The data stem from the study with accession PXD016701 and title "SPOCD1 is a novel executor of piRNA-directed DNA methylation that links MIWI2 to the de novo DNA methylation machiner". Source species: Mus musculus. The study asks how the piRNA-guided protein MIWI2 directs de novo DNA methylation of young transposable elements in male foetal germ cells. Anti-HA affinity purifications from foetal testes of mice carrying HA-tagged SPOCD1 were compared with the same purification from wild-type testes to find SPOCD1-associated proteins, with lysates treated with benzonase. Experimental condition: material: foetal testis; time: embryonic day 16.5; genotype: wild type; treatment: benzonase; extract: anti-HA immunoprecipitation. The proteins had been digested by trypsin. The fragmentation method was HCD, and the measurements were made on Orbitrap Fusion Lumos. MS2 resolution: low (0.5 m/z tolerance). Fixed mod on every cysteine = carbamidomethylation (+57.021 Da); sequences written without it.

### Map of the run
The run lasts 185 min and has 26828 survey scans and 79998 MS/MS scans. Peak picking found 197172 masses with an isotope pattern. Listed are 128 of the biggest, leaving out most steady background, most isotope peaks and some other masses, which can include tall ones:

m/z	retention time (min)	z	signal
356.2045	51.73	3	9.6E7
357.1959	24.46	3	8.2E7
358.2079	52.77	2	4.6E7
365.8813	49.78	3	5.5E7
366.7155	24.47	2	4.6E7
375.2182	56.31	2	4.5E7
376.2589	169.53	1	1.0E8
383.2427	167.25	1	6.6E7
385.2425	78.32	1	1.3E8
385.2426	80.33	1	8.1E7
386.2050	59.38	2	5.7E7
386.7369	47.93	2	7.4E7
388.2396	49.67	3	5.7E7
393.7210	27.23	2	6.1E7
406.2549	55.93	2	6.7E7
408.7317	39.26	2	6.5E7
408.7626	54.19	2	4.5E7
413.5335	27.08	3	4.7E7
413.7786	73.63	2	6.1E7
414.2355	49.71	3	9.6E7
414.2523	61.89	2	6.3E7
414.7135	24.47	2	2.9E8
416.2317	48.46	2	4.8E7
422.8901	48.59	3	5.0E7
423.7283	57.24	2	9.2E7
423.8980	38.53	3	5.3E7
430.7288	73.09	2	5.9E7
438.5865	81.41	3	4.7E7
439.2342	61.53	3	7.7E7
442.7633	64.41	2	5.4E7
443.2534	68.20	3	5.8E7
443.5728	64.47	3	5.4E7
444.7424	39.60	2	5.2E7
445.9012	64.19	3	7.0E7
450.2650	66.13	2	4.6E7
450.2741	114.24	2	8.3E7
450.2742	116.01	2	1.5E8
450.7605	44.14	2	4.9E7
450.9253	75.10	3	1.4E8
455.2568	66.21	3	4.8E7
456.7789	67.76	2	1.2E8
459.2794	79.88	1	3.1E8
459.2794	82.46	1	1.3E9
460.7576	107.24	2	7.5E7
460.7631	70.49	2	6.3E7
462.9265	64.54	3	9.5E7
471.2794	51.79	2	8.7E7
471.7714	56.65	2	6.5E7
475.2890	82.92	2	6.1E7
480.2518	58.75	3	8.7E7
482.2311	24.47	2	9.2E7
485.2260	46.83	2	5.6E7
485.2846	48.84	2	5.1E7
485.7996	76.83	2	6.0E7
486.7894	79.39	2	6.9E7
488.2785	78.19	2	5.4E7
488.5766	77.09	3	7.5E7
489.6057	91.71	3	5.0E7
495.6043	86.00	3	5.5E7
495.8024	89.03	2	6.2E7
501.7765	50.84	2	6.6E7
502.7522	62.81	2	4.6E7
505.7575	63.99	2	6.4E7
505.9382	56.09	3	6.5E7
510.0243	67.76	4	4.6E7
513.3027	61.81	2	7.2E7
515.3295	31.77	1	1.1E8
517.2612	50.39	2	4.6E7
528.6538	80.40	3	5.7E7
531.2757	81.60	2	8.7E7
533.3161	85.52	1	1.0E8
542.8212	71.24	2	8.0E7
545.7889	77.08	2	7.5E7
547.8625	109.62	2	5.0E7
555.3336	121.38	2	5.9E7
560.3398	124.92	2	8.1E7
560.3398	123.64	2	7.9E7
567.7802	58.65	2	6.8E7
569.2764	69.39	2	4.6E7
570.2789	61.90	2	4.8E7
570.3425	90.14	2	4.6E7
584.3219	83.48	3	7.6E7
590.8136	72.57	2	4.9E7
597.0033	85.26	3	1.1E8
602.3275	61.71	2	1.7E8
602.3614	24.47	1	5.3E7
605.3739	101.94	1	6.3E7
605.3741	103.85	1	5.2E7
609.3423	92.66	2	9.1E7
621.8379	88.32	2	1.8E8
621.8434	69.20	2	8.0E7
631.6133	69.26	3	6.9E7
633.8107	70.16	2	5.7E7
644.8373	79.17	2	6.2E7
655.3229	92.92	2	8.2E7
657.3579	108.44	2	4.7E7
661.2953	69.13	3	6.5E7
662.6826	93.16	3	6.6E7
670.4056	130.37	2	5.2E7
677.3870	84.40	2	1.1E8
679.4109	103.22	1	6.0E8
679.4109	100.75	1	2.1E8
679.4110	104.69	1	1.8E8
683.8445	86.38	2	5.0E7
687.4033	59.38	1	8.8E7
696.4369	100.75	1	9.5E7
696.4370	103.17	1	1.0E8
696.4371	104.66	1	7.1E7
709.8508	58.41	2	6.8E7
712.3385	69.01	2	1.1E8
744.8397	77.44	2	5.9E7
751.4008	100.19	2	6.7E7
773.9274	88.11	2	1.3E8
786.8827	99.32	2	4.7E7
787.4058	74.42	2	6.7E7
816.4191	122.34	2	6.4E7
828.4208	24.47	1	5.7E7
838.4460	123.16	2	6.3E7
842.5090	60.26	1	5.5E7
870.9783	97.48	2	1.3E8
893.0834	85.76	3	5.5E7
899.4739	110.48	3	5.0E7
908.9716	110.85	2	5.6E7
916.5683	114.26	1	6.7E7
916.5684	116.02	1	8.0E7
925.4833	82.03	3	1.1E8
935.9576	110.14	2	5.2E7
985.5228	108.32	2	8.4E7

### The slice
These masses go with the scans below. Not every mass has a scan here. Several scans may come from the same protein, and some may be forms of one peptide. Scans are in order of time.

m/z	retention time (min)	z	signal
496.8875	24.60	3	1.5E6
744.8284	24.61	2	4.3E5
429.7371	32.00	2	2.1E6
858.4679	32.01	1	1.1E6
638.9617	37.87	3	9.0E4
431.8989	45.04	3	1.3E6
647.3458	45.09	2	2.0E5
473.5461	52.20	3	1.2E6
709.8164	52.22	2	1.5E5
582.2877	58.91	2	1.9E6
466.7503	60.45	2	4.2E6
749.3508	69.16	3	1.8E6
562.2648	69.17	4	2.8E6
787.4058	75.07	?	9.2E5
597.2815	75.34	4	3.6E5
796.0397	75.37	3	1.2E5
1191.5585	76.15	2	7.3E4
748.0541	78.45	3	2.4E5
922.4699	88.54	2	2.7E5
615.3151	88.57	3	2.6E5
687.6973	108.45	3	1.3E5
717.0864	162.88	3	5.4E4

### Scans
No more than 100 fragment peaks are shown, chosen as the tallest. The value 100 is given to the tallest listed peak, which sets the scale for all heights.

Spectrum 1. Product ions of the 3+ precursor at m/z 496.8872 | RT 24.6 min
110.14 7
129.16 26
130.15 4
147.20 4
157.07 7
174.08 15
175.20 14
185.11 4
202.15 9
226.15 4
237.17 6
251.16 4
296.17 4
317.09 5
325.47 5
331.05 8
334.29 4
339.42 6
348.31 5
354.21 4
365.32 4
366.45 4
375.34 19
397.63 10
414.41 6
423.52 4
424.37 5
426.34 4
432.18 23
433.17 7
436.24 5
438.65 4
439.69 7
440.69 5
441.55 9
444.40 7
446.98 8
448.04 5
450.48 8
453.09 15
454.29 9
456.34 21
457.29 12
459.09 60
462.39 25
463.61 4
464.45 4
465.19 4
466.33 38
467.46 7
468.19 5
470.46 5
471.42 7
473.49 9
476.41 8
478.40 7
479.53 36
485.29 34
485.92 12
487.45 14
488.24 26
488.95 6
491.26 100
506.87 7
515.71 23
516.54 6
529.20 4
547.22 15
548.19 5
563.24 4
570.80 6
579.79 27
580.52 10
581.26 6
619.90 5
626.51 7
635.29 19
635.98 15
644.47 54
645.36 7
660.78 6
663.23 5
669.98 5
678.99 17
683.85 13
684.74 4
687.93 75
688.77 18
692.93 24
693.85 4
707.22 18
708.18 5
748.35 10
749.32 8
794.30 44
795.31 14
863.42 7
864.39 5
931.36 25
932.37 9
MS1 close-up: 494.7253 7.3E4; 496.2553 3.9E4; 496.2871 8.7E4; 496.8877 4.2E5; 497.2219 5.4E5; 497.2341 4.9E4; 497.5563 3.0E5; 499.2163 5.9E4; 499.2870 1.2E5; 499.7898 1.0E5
Assignments:
- 432.18: y3
- 547.22: y4
- 707.22: y5
- 794.30: y6
- 397.63: y6 2+
- 931.36: y7
- 466.33: y7 2+
- 515.71: y8 2+
- 579.79: y9 2+
- 644.47: y10 2+
- 687.93: y11 2+
- 202.15: b2
- 331.05: b3
- 157.07: y1-H2O
- 635.29: y10-H2O 2+
- 174.08: a2
- 459.09: b4 or y11 3+
- 433.17: y3 isotope
- 548.19: y4 isotope
- 708.18: y5 isotope
- 795.31: y6 isotope
- 932.37: y7 isotope
Sequences that fit:
- NSEKVHSCDQER 99%

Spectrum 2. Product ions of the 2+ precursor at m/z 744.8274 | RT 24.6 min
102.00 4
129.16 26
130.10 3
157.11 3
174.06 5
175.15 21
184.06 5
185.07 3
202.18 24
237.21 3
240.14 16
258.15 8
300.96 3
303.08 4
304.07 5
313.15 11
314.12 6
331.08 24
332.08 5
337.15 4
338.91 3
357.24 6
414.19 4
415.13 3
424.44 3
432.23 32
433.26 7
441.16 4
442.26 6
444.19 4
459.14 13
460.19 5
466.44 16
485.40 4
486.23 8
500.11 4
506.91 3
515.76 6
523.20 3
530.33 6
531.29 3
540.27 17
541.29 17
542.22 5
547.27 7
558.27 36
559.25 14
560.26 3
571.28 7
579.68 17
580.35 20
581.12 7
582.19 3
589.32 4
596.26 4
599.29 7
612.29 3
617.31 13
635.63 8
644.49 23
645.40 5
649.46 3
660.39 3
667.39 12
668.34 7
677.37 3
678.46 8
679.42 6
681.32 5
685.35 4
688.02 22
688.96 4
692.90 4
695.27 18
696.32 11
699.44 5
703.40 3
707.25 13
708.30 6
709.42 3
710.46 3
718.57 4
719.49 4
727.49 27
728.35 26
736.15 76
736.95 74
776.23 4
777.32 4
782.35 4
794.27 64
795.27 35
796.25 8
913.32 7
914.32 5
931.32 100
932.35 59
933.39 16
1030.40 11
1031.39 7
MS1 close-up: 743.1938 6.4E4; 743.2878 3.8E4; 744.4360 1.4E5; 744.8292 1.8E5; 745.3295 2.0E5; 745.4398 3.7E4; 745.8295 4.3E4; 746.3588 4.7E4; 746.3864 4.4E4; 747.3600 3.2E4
Same neutral mass as scan 1, at another charge and at about the same time. Recurring here: that scan's y4, y5, y6, y7, y7 2+, y9 2+, y10 2+ and y11 2+.
Assignments:
- 175.15: y1
- 304.07: y2
- 432.23: y3
- 547.27: y4
- 707.25: y5
- 794.27: y6
- 931.32: y7
- 466.44: y7 2+
- 1030.40: y8
- 579.68: y9 2+
- 644.49: y10 2+
- 688.02: y11 2+
- 202.18: b2
- 331.08: b3
- 459.14: b4
- 558.27: b5
- 695.27: b6
- 782.35: b7
- 157.11: y1-H2O
- 414.19: y3-H2O
- 776.23: y6-H2O
- 913.32: y7-H2O
- 184.06: b2-H2O
- 313.15: b3-H2O
- 441.16: b4-H2O
- 442.26: b4-NH3
- 540.27: b5-H2O
- 541.29: b5-NH3
- 677.37: b6-H2O
- 174.06: a2
- 303.08: a3
- 736.15: p-H2O 2+
- 433.26: y3 isotope
- 460.19: b4 isotope
- 542.22: b5-NH3 isotope
- 559.25: b5 isotope
- 708.30: y5 isotope
- 795.27: y6 isotope
- 932.35: y7 isotope
- 1031.39: y8 isotope
Sequences that fit:
- NSEKVHSCDQER 99%

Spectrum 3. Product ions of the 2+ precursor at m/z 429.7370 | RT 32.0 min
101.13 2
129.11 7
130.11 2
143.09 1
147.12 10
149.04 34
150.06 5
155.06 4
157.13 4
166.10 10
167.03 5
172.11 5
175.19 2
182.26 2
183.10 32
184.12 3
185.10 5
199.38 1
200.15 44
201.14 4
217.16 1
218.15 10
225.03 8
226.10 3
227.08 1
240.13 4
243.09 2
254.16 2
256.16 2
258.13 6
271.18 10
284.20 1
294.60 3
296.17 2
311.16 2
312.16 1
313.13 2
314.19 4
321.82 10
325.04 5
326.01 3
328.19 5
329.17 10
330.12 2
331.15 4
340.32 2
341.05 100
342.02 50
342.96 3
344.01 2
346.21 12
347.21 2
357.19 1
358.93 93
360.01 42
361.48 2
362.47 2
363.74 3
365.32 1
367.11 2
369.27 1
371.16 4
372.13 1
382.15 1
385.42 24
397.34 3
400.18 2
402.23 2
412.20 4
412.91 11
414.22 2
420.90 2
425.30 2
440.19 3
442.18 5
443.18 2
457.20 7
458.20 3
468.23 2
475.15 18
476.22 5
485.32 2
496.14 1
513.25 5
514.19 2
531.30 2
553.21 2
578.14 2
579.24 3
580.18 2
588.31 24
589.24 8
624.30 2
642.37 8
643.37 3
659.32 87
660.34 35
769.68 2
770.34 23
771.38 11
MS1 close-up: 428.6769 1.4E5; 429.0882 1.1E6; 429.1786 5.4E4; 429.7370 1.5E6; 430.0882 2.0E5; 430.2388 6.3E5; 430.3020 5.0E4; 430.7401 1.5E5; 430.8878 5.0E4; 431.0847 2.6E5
Assignments:
- 147.12: y1
- 218.15: y2
- 346.21: y3
- 475.15: y4
- 588.31: y5
- 659.32: y6
- 200.15: b2
- 271.18: b3
- 513.25: b5
- 129.11: y1-H2O
- 328.19: y3-H2O
- 329.17: y3-NH3
- 457.20: y4-H2O
- 642.37: y6-NH3
- 770.34: y7-NH3
- 385.42: y7-H2O 2+
- 183.10: b2-NH3
- 624.30: b6-NH3
- 172.11: a2
- 243.09: a3
- 476.22: y4 isotope
- 514.19: b5 isotope
- 589.24: y5 isotope
- 643.37: y6-NH3 isotope
- 660.34: y6 isotope
- 771.38: y7-NH3 isotope
Sequences that fit:
- AQALEQAK 99%

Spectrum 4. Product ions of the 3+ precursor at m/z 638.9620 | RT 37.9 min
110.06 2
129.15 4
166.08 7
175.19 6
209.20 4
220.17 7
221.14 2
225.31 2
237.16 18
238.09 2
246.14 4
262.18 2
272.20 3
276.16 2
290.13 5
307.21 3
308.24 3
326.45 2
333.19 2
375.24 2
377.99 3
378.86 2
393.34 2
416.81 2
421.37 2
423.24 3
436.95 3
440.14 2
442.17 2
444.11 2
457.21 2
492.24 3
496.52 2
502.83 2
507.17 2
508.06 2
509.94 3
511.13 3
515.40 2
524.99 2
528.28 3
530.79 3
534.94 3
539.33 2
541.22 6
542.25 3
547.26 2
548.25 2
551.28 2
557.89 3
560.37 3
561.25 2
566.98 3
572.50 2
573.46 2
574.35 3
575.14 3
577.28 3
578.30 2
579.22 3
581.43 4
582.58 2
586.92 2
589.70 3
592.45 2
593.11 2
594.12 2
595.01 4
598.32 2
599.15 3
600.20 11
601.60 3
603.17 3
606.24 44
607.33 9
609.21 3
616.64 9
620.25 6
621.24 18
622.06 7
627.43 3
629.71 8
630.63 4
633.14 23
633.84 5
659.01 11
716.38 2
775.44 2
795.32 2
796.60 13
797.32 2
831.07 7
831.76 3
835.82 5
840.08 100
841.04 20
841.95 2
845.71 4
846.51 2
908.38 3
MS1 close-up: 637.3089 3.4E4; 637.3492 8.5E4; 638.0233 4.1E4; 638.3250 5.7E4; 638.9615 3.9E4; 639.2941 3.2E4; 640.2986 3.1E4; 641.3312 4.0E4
Assignments:
- 175.19: y1
- 246.14: y2
- 775.44: y7
- 659.01: y11 2+
- 796.60: y13 2+
- 840.08: y14 2+
- 606.24: y15 3+
- 237.16: b2
- 599.15: b5
- 600.20: y5-NH3 or y15-H2O 3+
- 633.14: p-H2O 3+
- 110.06: immonium H
Sequences that fit:
- VHSCDQERQSALEEAR 99%

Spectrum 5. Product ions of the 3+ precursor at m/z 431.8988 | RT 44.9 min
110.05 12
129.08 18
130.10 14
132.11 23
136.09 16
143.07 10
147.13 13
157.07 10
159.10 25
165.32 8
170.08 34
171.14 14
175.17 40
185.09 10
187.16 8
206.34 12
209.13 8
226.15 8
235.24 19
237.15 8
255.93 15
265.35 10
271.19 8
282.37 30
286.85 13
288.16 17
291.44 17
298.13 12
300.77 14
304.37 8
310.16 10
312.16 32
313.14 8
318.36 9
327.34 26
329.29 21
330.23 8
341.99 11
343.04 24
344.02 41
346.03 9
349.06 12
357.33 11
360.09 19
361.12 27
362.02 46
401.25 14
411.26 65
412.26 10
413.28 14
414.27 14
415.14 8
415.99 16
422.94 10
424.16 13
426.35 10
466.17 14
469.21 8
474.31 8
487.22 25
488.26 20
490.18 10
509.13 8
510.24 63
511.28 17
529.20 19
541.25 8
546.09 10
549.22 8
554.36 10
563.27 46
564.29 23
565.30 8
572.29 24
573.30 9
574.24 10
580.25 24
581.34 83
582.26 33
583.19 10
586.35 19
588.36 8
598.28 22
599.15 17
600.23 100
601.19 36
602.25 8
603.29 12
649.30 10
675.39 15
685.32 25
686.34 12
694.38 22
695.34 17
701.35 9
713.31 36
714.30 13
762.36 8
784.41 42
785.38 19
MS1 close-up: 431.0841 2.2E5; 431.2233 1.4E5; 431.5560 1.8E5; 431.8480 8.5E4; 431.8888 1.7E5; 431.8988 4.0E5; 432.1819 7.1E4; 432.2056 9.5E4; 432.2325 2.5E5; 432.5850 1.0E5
Assignments:
- 175.17: y1
- 312.16: y2
- 411.26: y3
- 510.24: y4
- 581.34: y5
- 694.38: y6
- 529.20: b4
- 600.23: b5
- 300.77: b5 2+
- 713.31: b6
- 357.33: b6 2+
- 784.41: b7
- 110.05: immonium H
- 412.26: y3 isotope
- 511.28: y4 isotope
- 582.26: y5 isotope
- 601.19: b5 isotope
- 714.30: b6 isotope
- 785.38: b7 isotope
Sequences that fit:
- CRDPALAVVHR 99%

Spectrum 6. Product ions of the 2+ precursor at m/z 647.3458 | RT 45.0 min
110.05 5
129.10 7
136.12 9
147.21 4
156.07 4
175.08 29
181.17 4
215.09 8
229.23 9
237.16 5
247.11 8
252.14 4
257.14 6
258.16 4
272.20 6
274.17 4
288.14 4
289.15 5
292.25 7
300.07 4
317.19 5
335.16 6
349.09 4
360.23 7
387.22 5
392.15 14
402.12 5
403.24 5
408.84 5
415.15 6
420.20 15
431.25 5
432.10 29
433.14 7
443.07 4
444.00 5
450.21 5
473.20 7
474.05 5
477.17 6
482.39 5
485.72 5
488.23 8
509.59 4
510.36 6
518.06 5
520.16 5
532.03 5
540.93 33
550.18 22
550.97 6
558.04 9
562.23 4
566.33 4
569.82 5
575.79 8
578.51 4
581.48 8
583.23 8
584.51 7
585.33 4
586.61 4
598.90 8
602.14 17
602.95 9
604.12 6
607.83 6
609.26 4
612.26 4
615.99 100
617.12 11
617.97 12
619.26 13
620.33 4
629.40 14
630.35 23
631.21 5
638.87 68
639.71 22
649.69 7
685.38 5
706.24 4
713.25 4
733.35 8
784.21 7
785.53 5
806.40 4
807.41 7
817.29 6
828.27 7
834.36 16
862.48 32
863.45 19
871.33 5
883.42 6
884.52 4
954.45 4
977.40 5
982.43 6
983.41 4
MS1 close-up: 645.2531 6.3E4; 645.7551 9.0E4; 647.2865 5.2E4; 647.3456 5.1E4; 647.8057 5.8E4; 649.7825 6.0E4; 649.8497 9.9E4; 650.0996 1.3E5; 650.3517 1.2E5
The same neutral mass as scan 5, at another charge and at about the same time. Shared peaks include that scan's b6, b7, y1, y4 and y5.
Assignments:
- 175.08: y1
- 510.36: y4
- 581.48: y5
- 862.48: y8
- 317.19: b2
- 432.10: b3
- 713.25: b6
- 784.21: b7
- 883.42: b8
- 982.43: b9
- 300.07: b2-NH3
- 415.15: b3-NH3
- 583.23: b5-NH3
- 289.15: a2
- 110.05: immonium H
- 433.14: b3 isotope
- 863.45: y8 isotope
- 884.52: b8 isotope
- 983.41: b9 isotope
Sequences that fit:
- CRDPALAVVHR 99%

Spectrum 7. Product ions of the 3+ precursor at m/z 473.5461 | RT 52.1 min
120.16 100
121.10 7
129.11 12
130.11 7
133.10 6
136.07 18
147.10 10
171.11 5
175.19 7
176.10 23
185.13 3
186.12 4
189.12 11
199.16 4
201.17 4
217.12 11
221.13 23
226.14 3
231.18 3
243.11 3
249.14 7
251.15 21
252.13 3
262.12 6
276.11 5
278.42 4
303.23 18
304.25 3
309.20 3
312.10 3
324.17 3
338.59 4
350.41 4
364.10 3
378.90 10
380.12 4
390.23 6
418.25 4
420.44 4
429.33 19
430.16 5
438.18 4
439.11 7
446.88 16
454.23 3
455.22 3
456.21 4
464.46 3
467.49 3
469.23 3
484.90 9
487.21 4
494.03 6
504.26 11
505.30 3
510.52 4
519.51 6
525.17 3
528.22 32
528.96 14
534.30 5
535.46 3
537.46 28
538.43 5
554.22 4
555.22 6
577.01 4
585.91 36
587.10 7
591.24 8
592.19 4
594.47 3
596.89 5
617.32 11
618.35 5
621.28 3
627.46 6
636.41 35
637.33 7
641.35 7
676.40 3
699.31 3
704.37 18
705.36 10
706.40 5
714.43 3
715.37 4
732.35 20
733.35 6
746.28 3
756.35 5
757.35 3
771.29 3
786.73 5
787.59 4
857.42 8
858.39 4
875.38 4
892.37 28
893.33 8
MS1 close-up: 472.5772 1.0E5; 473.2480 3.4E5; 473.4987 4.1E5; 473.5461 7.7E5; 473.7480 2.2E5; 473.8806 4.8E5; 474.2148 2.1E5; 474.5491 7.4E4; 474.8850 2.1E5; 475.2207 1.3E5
Assignments:
- 147.10: y1
- 262.12: y2
- 390.23: y3
- 504.26: y4
- 617.32: y5
- 309.20: y5 2+
- 732.35: y6
- 892.37: y7
- 446.88: y7 2+
- 528.22: y8 2+
- 585.91: y9 2+
- 636.41: y10 2+
- 249.14: b2
- 364.10: b3
- 129.11: y1-H2O
- 221.13: a2
- 120.16: immonium F
- 136.07: immonium Y
- 505.30: y4 isotope
- 618.35: y5 isotope
- 733.35: y6 isotope
- 893.33: y7 isotope
Sequences that fit:
- FTDYCDLNKDK 99%

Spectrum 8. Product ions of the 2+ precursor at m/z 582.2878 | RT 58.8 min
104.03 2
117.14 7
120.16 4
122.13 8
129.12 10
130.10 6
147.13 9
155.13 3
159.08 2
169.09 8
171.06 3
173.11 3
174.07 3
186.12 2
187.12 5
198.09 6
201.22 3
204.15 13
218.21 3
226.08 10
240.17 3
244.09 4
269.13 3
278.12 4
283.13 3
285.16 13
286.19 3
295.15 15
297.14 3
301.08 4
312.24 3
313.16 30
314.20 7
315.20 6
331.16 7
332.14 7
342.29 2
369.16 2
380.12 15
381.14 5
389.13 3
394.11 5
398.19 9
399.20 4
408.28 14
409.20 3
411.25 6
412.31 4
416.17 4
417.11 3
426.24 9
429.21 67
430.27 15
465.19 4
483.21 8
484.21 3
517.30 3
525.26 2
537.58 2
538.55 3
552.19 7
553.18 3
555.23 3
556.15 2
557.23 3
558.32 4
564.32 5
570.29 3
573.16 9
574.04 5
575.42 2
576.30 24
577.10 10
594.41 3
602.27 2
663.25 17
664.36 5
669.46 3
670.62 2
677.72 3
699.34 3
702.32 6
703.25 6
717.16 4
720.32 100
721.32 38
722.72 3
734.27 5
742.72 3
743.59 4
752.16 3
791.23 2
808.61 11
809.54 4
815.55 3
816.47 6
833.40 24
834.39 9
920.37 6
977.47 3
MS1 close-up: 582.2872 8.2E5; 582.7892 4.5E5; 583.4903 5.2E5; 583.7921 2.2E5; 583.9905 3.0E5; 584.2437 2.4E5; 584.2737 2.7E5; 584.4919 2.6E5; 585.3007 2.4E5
Assignments:
- 147.13: y1
- 204.15: y2
- 332.14: y3
- 429.21: y4
- 576.30: y5
- 663.25: y6
- 720.32: y7
- 833.40: y8
- 920.37: y9
- 977.47: y10
- 244.09: b3
- 331.16: b4
- 129.12: y1-H2O
- 186.12: y2-H2O
- 411.25: y4-H2O
- 558.32: y5-H2O
- 702.32: y7-H2O
- 408.28: y8-H2O 2+
- 169.09: b2-H2O
- 226.08: b3-H2O
- 313.16: b4-H2O
- 426.24: b5-H2O
- 483.21: b6-H2O
- 570.29: b7-H2O
- 159.08: a2
- 416.17: a5
- 573.16: p-H2O 2+
- 430.27: y4 isotope
- 484.21: b6-H2O isotope
- 577.10: y5 isotope
- 664.36: y6 isotope
- 721.32: y7 isotope
- 834.39: y8 isotope
Sequences that fit:
- EGGSLGSFPQGK 99%

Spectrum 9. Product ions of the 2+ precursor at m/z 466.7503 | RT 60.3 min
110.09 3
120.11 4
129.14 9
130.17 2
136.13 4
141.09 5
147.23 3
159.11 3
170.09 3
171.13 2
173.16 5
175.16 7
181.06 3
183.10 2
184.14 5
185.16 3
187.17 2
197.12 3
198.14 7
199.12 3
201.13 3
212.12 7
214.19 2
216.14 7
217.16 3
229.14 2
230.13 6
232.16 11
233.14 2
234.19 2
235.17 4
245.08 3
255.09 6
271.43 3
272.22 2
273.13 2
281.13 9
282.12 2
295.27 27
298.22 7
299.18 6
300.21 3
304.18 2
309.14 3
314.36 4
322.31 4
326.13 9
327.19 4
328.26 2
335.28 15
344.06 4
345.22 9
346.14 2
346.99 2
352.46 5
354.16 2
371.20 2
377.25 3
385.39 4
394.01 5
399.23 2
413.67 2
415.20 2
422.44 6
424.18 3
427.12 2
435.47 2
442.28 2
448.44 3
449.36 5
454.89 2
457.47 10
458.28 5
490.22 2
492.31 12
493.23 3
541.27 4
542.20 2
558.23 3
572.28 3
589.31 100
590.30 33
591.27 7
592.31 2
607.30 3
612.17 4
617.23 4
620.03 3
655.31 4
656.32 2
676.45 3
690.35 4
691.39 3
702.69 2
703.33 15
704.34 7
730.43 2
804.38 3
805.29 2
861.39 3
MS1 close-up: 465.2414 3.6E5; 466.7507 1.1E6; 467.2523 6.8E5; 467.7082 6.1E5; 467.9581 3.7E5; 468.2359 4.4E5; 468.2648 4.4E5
Assignments:
- 175.16: y1
- 232.16: y2
- 345.22: y3
- 492.31: y4
- 589.31: y5
- 295.27: y5 2+
- 703.33: y6
- 804.38: y7
- 861.39: y8
- 129.14: b2
- 230.13: b3
- 214.19: y2-H2O
- 212.12: b3-H2O
- 326.13: b4-H2O
- 424.18: b5-NH3
- 457.47: p-H2O 2+
- 120.11: immonium F
- 493.23: y4 isotope
- 590.30: y5 isotope
- 704.34: y6 isotope
Sequences that fit:
- AGTNPFIGR 99%

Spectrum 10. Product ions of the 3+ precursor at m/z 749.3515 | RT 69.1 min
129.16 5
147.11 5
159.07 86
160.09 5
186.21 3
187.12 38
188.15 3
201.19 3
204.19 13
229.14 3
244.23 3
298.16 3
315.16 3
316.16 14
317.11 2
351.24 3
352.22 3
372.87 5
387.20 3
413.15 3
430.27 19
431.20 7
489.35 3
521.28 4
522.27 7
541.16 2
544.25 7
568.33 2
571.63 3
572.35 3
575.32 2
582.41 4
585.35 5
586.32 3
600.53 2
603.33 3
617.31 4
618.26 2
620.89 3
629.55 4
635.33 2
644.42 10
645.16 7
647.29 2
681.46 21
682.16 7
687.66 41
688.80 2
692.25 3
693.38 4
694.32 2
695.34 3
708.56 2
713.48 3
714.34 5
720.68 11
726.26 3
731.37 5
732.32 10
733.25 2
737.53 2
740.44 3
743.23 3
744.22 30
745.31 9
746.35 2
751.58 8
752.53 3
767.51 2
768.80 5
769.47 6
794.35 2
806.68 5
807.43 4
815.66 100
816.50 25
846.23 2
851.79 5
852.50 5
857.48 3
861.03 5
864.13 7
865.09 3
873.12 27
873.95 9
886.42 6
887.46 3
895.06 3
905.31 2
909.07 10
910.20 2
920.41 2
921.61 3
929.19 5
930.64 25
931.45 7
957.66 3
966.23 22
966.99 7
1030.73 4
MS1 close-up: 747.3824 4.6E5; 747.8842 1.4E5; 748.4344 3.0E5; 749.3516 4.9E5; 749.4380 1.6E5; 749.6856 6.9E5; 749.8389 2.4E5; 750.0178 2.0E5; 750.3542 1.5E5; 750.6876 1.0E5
Assignments:
- 147.11: y1
- 204.19: y2
- 430.27: y4
- 647.29: y6
- 744.22: y7
- 857.48: y8
- 693.38: y12 2+
- 815.66: y14 2+
- 873.12: y15 2+
- 930.64: y16 2+
- 966.23: y17 2+
- 644.42: y17 3+
- 687.66: y18 3+
- 720.68: y19 3+
- 187.12: b2
- 316.16: b3
- 387.20: b4
- 617.31: b6
- 714.34: b7
- 909.07: b16 2+
- 298.16: b3-H2O
- 159.07: a2
- 431.20: y4 isotope
- 745.31: y7 isotope
Sequences that fit:
- SVEADDPFKDRELPGCPEGK 99%

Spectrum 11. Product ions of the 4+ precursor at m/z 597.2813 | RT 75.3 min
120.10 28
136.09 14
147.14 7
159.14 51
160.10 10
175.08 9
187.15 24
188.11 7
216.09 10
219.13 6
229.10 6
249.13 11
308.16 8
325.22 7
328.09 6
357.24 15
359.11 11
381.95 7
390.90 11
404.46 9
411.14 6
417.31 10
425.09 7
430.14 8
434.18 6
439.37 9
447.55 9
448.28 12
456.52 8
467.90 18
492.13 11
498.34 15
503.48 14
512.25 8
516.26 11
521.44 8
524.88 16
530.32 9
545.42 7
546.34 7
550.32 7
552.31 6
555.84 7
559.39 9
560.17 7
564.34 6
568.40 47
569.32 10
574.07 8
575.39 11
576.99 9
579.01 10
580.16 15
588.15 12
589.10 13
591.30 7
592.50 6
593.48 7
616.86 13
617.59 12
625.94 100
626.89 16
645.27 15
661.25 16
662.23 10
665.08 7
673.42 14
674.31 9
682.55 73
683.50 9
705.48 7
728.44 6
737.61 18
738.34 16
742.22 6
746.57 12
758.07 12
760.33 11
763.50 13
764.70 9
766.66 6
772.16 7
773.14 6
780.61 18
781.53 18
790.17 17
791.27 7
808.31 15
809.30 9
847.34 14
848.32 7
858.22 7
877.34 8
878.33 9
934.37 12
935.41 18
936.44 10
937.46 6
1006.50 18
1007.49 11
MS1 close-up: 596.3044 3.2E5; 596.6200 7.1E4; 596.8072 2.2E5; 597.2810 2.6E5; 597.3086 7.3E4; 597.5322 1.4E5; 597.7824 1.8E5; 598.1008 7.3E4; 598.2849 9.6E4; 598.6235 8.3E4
Assignments:
- 175.08: y1
- 417.31: y3
- 530.32: y4
- 645.27: y5
- 760.33: y6
- 847.34: y7
- 934.37: y8
- 467.90: y8 2+
- 524.88: y9 2+
- 568.40: y10 2+
- 625.94: y11 2+
- 682.55: y12 2+
- 746.57: y13 2+
- 308.16: b3
- 498.34: b4
- 661.25: b5
- 808.31: b6
- 448.28: b7 2+
- 877.34: b7-H2O
- 790.17: y14 2+ or b6-H2O
- 120.10: immonium F
- 136.09: immonium Y
- 809.30: b6 isotope
- 848.32: y7 isotope
Sequences that fit:
- VAHW(+3.99)YFSQLDSNSSDDINKR 90%

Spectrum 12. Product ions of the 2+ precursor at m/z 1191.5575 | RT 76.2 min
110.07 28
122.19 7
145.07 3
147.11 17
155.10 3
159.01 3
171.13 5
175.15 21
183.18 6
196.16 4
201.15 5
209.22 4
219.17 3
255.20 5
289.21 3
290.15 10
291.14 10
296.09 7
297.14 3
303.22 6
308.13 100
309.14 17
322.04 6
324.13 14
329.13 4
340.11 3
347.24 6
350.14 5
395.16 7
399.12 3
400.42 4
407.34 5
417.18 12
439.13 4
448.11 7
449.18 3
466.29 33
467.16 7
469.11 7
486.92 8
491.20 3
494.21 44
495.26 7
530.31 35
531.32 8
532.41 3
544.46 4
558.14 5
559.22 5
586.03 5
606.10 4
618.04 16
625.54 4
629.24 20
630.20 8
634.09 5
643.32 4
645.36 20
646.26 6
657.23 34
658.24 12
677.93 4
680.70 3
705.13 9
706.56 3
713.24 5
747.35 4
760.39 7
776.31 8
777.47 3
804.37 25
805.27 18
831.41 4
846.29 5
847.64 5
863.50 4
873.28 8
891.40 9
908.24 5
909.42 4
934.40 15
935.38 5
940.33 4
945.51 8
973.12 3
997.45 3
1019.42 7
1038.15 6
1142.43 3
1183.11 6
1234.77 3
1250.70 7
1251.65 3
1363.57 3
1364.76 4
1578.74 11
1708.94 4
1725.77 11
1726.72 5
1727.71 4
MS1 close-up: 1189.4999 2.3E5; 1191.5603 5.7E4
Compared with scan 11, the neutral mass is about 4.00 Da lighter. Recurring here: scan 11's b3, y1, y3, y4, y5, y6 and y8. Moved by the same mass: that scan's b4 to 494.21, b5 to 657.23, b6 to 804.37.
Assignments:
- 175.15: y1
- 303.22: y2
- 417.18: y3
- 530.31: y4
- 645.36: y5
- 760.39: y6
- 934.40: y8
- 1363.57: y12
- 1578.74: y14
- 1725.77: y15
- 171.13: b2
- 308.13: b3
- 494.21: b4
- 657.23: b5
- 804.37: b6
- 891.40: b7
- 1019.42: b8
- 399.12: y3-H2O
- 290.15: b3-H2O
- 873.28: b7-H2O
- 466.29: a4
- 629.24: a5
- 776.31: a6
- 110.07: immonium H
- 159.01: immonium W
- 495.26: b4 isotope
- 531.32: y4 isotope
- 646.26: y5 isotope
- 658.24: b5 isotope
- 935.38: y8 isotope
- 1726.72: y15 isotope
Sequences that fit:
- VAHWYFSQLDSNSSDDINKR 99%

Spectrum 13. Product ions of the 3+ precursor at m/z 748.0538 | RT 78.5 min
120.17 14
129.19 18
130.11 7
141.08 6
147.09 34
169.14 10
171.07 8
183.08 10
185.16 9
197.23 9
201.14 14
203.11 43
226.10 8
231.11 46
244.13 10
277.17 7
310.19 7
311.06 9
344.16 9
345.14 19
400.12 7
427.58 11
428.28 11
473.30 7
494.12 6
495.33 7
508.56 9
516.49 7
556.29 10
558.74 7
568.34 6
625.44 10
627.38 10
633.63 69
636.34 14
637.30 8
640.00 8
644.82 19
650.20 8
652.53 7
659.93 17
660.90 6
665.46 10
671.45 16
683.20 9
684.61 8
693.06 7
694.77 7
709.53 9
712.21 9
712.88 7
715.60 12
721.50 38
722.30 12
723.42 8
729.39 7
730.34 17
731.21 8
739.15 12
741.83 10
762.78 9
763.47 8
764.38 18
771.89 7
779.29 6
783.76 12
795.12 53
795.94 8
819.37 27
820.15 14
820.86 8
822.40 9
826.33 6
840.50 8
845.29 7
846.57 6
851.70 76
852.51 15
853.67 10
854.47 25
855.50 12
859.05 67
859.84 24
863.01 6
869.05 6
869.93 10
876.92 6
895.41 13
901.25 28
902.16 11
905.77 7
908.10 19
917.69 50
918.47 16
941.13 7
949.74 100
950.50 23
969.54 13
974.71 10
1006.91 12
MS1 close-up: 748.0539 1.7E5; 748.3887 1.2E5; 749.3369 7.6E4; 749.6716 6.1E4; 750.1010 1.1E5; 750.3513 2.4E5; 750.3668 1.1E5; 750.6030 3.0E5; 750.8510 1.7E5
Assignments:
- 147.09: y1
- 400.12: y4
- 556.29: y5
- 854.47: y8
- 969.54: y9
- 693.06: y13 2+
- 721.50: y14 2+
- 795.12: y15 2+
- 851.70: y16 2+
- 901.25: y17 2+
- 949.74: y18 2+
- 633.63: y18 3+
- 1006.91: y19 2+
- 231.11: b2
- 345.14: b3
- 694.77: b13 2+
- 129.19: y1-H2O
- 203.11: a2
- 636.34: y12 2+ or b6-H2O
- 855.50: y8 isotope
Sequences that fit:
- TENPVIM(+15.99)GLSSQN(+0.98)GQLRGPVK 95%

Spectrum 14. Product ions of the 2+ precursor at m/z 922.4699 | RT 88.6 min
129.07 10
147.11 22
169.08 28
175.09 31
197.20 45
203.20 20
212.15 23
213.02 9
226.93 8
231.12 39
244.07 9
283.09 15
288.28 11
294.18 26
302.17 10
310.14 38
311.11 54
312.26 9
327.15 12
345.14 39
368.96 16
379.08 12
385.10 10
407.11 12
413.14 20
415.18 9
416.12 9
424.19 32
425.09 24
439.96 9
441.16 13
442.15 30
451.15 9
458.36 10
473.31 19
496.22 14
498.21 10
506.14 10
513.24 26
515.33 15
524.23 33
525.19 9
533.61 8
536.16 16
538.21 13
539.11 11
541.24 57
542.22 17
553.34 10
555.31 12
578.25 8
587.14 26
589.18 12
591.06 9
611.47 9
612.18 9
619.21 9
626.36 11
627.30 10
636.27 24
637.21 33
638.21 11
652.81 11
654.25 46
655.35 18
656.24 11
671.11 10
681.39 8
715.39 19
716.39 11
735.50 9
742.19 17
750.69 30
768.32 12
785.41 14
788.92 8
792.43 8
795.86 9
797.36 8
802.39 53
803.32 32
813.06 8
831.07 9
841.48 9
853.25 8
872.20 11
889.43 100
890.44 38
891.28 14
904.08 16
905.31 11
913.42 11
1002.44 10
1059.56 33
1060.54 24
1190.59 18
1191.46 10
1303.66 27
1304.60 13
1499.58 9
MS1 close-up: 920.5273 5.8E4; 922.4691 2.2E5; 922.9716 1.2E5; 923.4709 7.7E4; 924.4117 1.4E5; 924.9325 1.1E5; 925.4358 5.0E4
Compared with scan 13, this peptide measures about 398.21 Da lighter. Recurring here: scan 13's b2 and b3. Shifted by that mass, divided by the ion's charge: that scan's y18 2+ to 750.69 (y14 2+ here).
Assignments:
- 175.09: y1
- 288.28: y2
- 416.12: y3
- 473.31: y4
- 715.39: y6
- 802.39: y7
- 889.43: y8
- 1002.44: y9
- 1059.56: y10
- 1190.59: y11
- 1303.66: y12
- 750.69: y14 2+
- 231.12: b2
- 345.14: b3
- 442.15: b4
- 541.24: b5
- 654.25: b6
- 785.41: b7
- 327.15: b3-H2O
- 424.19: b4-H2O
- 524.23: b5-NH3
- 636.27: b6-H2O
- 637.21: b6-NH3
- 768.32: b7-NH3
- 513.24: a5
- 626.36: a6
- 913.42: p-H2O 2+
- 525.19: b5-NH3 isotope
- 542.22: b5 isotope
- 638.21: b6-NH3 isotope
- 655.35: b6 isotope
- 803.32: y7 isotope
- 890.44: y8 isotope
- 1060.54: y10 isotope
- 1191.46: y11 isotope
- 1304.60: y12 isotope
Sequences that fit:
- TENPVIMGLSSQNGQLR 99%

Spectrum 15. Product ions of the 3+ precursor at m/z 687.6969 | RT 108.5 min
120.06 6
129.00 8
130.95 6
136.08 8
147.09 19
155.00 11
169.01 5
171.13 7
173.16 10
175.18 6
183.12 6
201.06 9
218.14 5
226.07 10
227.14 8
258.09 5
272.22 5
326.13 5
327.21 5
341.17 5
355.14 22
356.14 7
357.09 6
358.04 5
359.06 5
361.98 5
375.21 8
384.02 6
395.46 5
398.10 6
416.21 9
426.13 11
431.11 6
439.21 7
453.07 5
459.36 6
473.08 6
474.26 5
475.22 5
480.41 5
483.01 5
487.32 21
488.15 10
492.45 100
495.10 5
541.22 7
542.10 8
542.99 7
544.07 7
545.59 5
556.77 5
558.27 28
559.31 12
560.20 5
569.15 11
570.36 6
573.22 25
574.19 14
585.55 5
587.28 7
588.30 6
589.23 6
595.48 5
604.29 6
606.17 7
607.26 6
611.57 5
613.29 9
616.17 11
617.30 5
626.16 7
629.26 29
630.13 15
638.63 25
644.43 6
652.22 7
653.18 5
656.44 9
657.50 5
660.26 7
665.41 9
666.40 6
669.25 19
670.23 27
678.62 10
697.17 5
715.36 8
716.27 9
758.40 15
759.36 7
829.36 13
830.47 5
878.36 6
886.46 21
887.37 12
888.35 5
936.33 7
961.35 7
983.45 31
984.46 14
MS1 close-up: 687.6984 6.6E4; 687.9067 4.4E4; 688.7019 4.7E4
Assignments:
- 416.21: y3
- 487.32: y4
- 558.27: y5
- 629.26: y6
- 758.40: y7
- 829.36: y8
- 886.46: y9
- 983.45: y10
- 492.45: y10 2+
- 173.16: b2
- 587.28: b6
- 715.36: b7
- 878.36: b8
- 155.00: b2-H2O
- 136.08: immonium Y
- 630.13: y6 isotope
- 759.36: y7 isotope
- 830.47: y8 isotope
- 984.46: y10 isotope
Sequences that fit:
- ATGMLLQYTVPGAEAAAQLR 99%

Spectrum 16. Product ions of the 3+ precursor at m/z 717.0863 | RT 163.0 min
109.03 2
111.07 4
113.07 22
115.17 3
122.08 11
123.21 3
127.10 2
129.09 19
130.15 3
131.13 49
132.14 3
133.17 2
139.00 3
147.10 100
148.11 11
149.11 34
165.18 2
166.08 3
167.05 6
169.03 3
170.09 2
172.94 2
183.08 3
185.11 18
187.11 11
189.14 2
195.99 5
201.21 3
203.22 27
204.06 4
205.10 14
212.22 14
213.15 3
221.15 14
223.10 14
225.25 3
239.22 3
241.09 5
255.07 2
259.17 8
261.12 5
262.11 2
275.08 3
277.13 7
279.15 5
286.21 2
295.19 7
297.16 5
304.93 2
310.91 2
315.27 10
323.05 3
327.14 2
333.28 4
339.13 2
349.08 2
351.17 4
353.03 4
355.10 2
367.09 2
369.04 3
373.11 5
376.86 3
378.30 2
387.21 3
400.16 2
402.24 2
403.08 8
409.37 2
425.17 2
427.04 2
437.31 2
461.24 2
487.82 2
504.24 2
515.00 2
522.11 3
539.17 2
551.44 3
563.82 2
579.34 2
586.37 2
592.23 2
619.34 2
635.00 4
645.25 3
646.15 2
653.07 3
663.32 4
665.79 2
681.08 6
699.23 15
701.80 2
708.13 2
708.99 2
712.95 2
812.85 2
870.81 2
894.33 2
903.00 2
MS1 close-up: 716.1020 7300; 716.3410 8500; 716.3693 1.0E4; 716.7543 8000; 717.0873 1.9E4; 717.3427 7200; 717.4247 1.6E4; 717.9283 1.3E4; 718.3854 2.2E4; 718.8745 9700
Assignments: none made
Sequences that fit: no peptide assigned

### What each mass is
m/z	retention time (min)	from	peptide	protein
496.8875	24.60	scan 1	NSEKVHSCDQER	Smoc1
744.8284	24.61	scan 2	NSEKVHSCDQER	Smoc1
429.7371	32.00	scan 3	AQALEQAK	Smoc1
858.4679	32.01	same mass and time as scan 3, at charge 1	AQALEQAK	Smoc1
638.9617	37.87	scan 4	VHSCDQERQSALEEAR	Smoc1
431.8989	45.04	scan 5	CRDPALAVVHR	Smoc1
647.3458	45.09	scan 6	CRDPALAVVHR	Smoc1
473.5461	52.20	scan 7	FTDYCDLNKDK	Smoc1
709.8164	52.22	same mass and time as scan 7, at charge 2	FTDYCDLNKDK	Smoc1
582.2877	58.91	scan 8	EGGSLGSFPQGK	Smoc1
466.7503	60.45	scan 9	AGTNPFIGR	Smoc1
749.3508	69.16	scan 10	SVEADDPFKDRELPGCPEGK	Smoc1
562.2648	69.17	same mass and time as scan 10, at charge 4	SVEADDPFKDRELPGCPEGK	Smoc1
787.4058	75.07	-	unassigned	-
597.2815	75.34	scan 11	VAHW(+3.99)YFSQLDSNSSDDINKR	Smoc1
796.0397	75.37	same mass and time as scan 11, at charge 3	VAHW(+3.99)YFSQLDSNSSDDINKR	Smoc1
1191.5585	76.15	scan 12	VAHWYFSQLDSNSSDDINKR	Smoc1
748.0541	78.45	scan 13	TENPVIM(+15.99)GLSSQN(+0.98)GQLRGPVK	Ddx6
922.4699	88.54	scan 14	TENPVIMGLSSQNGQLR	Ddx6
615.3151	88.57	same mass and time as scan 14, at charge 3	TENPVIMGLSSQNGQLR	Ddx6
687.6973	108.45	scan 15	ATGMLLQYTVPGAEAAAQLR	Zfyve21
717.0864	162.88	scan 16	unassigned	-

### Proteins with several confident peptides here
- Scans 1, 2, 3, 4, 5, 6, 7, 8, 9, 10, 11 and 12: 9 peptides of SPARC-related modular calcium-binding protein 1 (Smoc1, Q8BLY1). These scans cover residues 73-83, 99-106, 230-249, 310-329, 373-392, 414-424, 440-451 and 453-461 of its 463 residues.
- Scans 13 and 14: 2 peptides of Probable ATP-dependent RNA helicase DDX6 (Ddx6, P54823). These scans cover residues 6-26 of its 483 residues.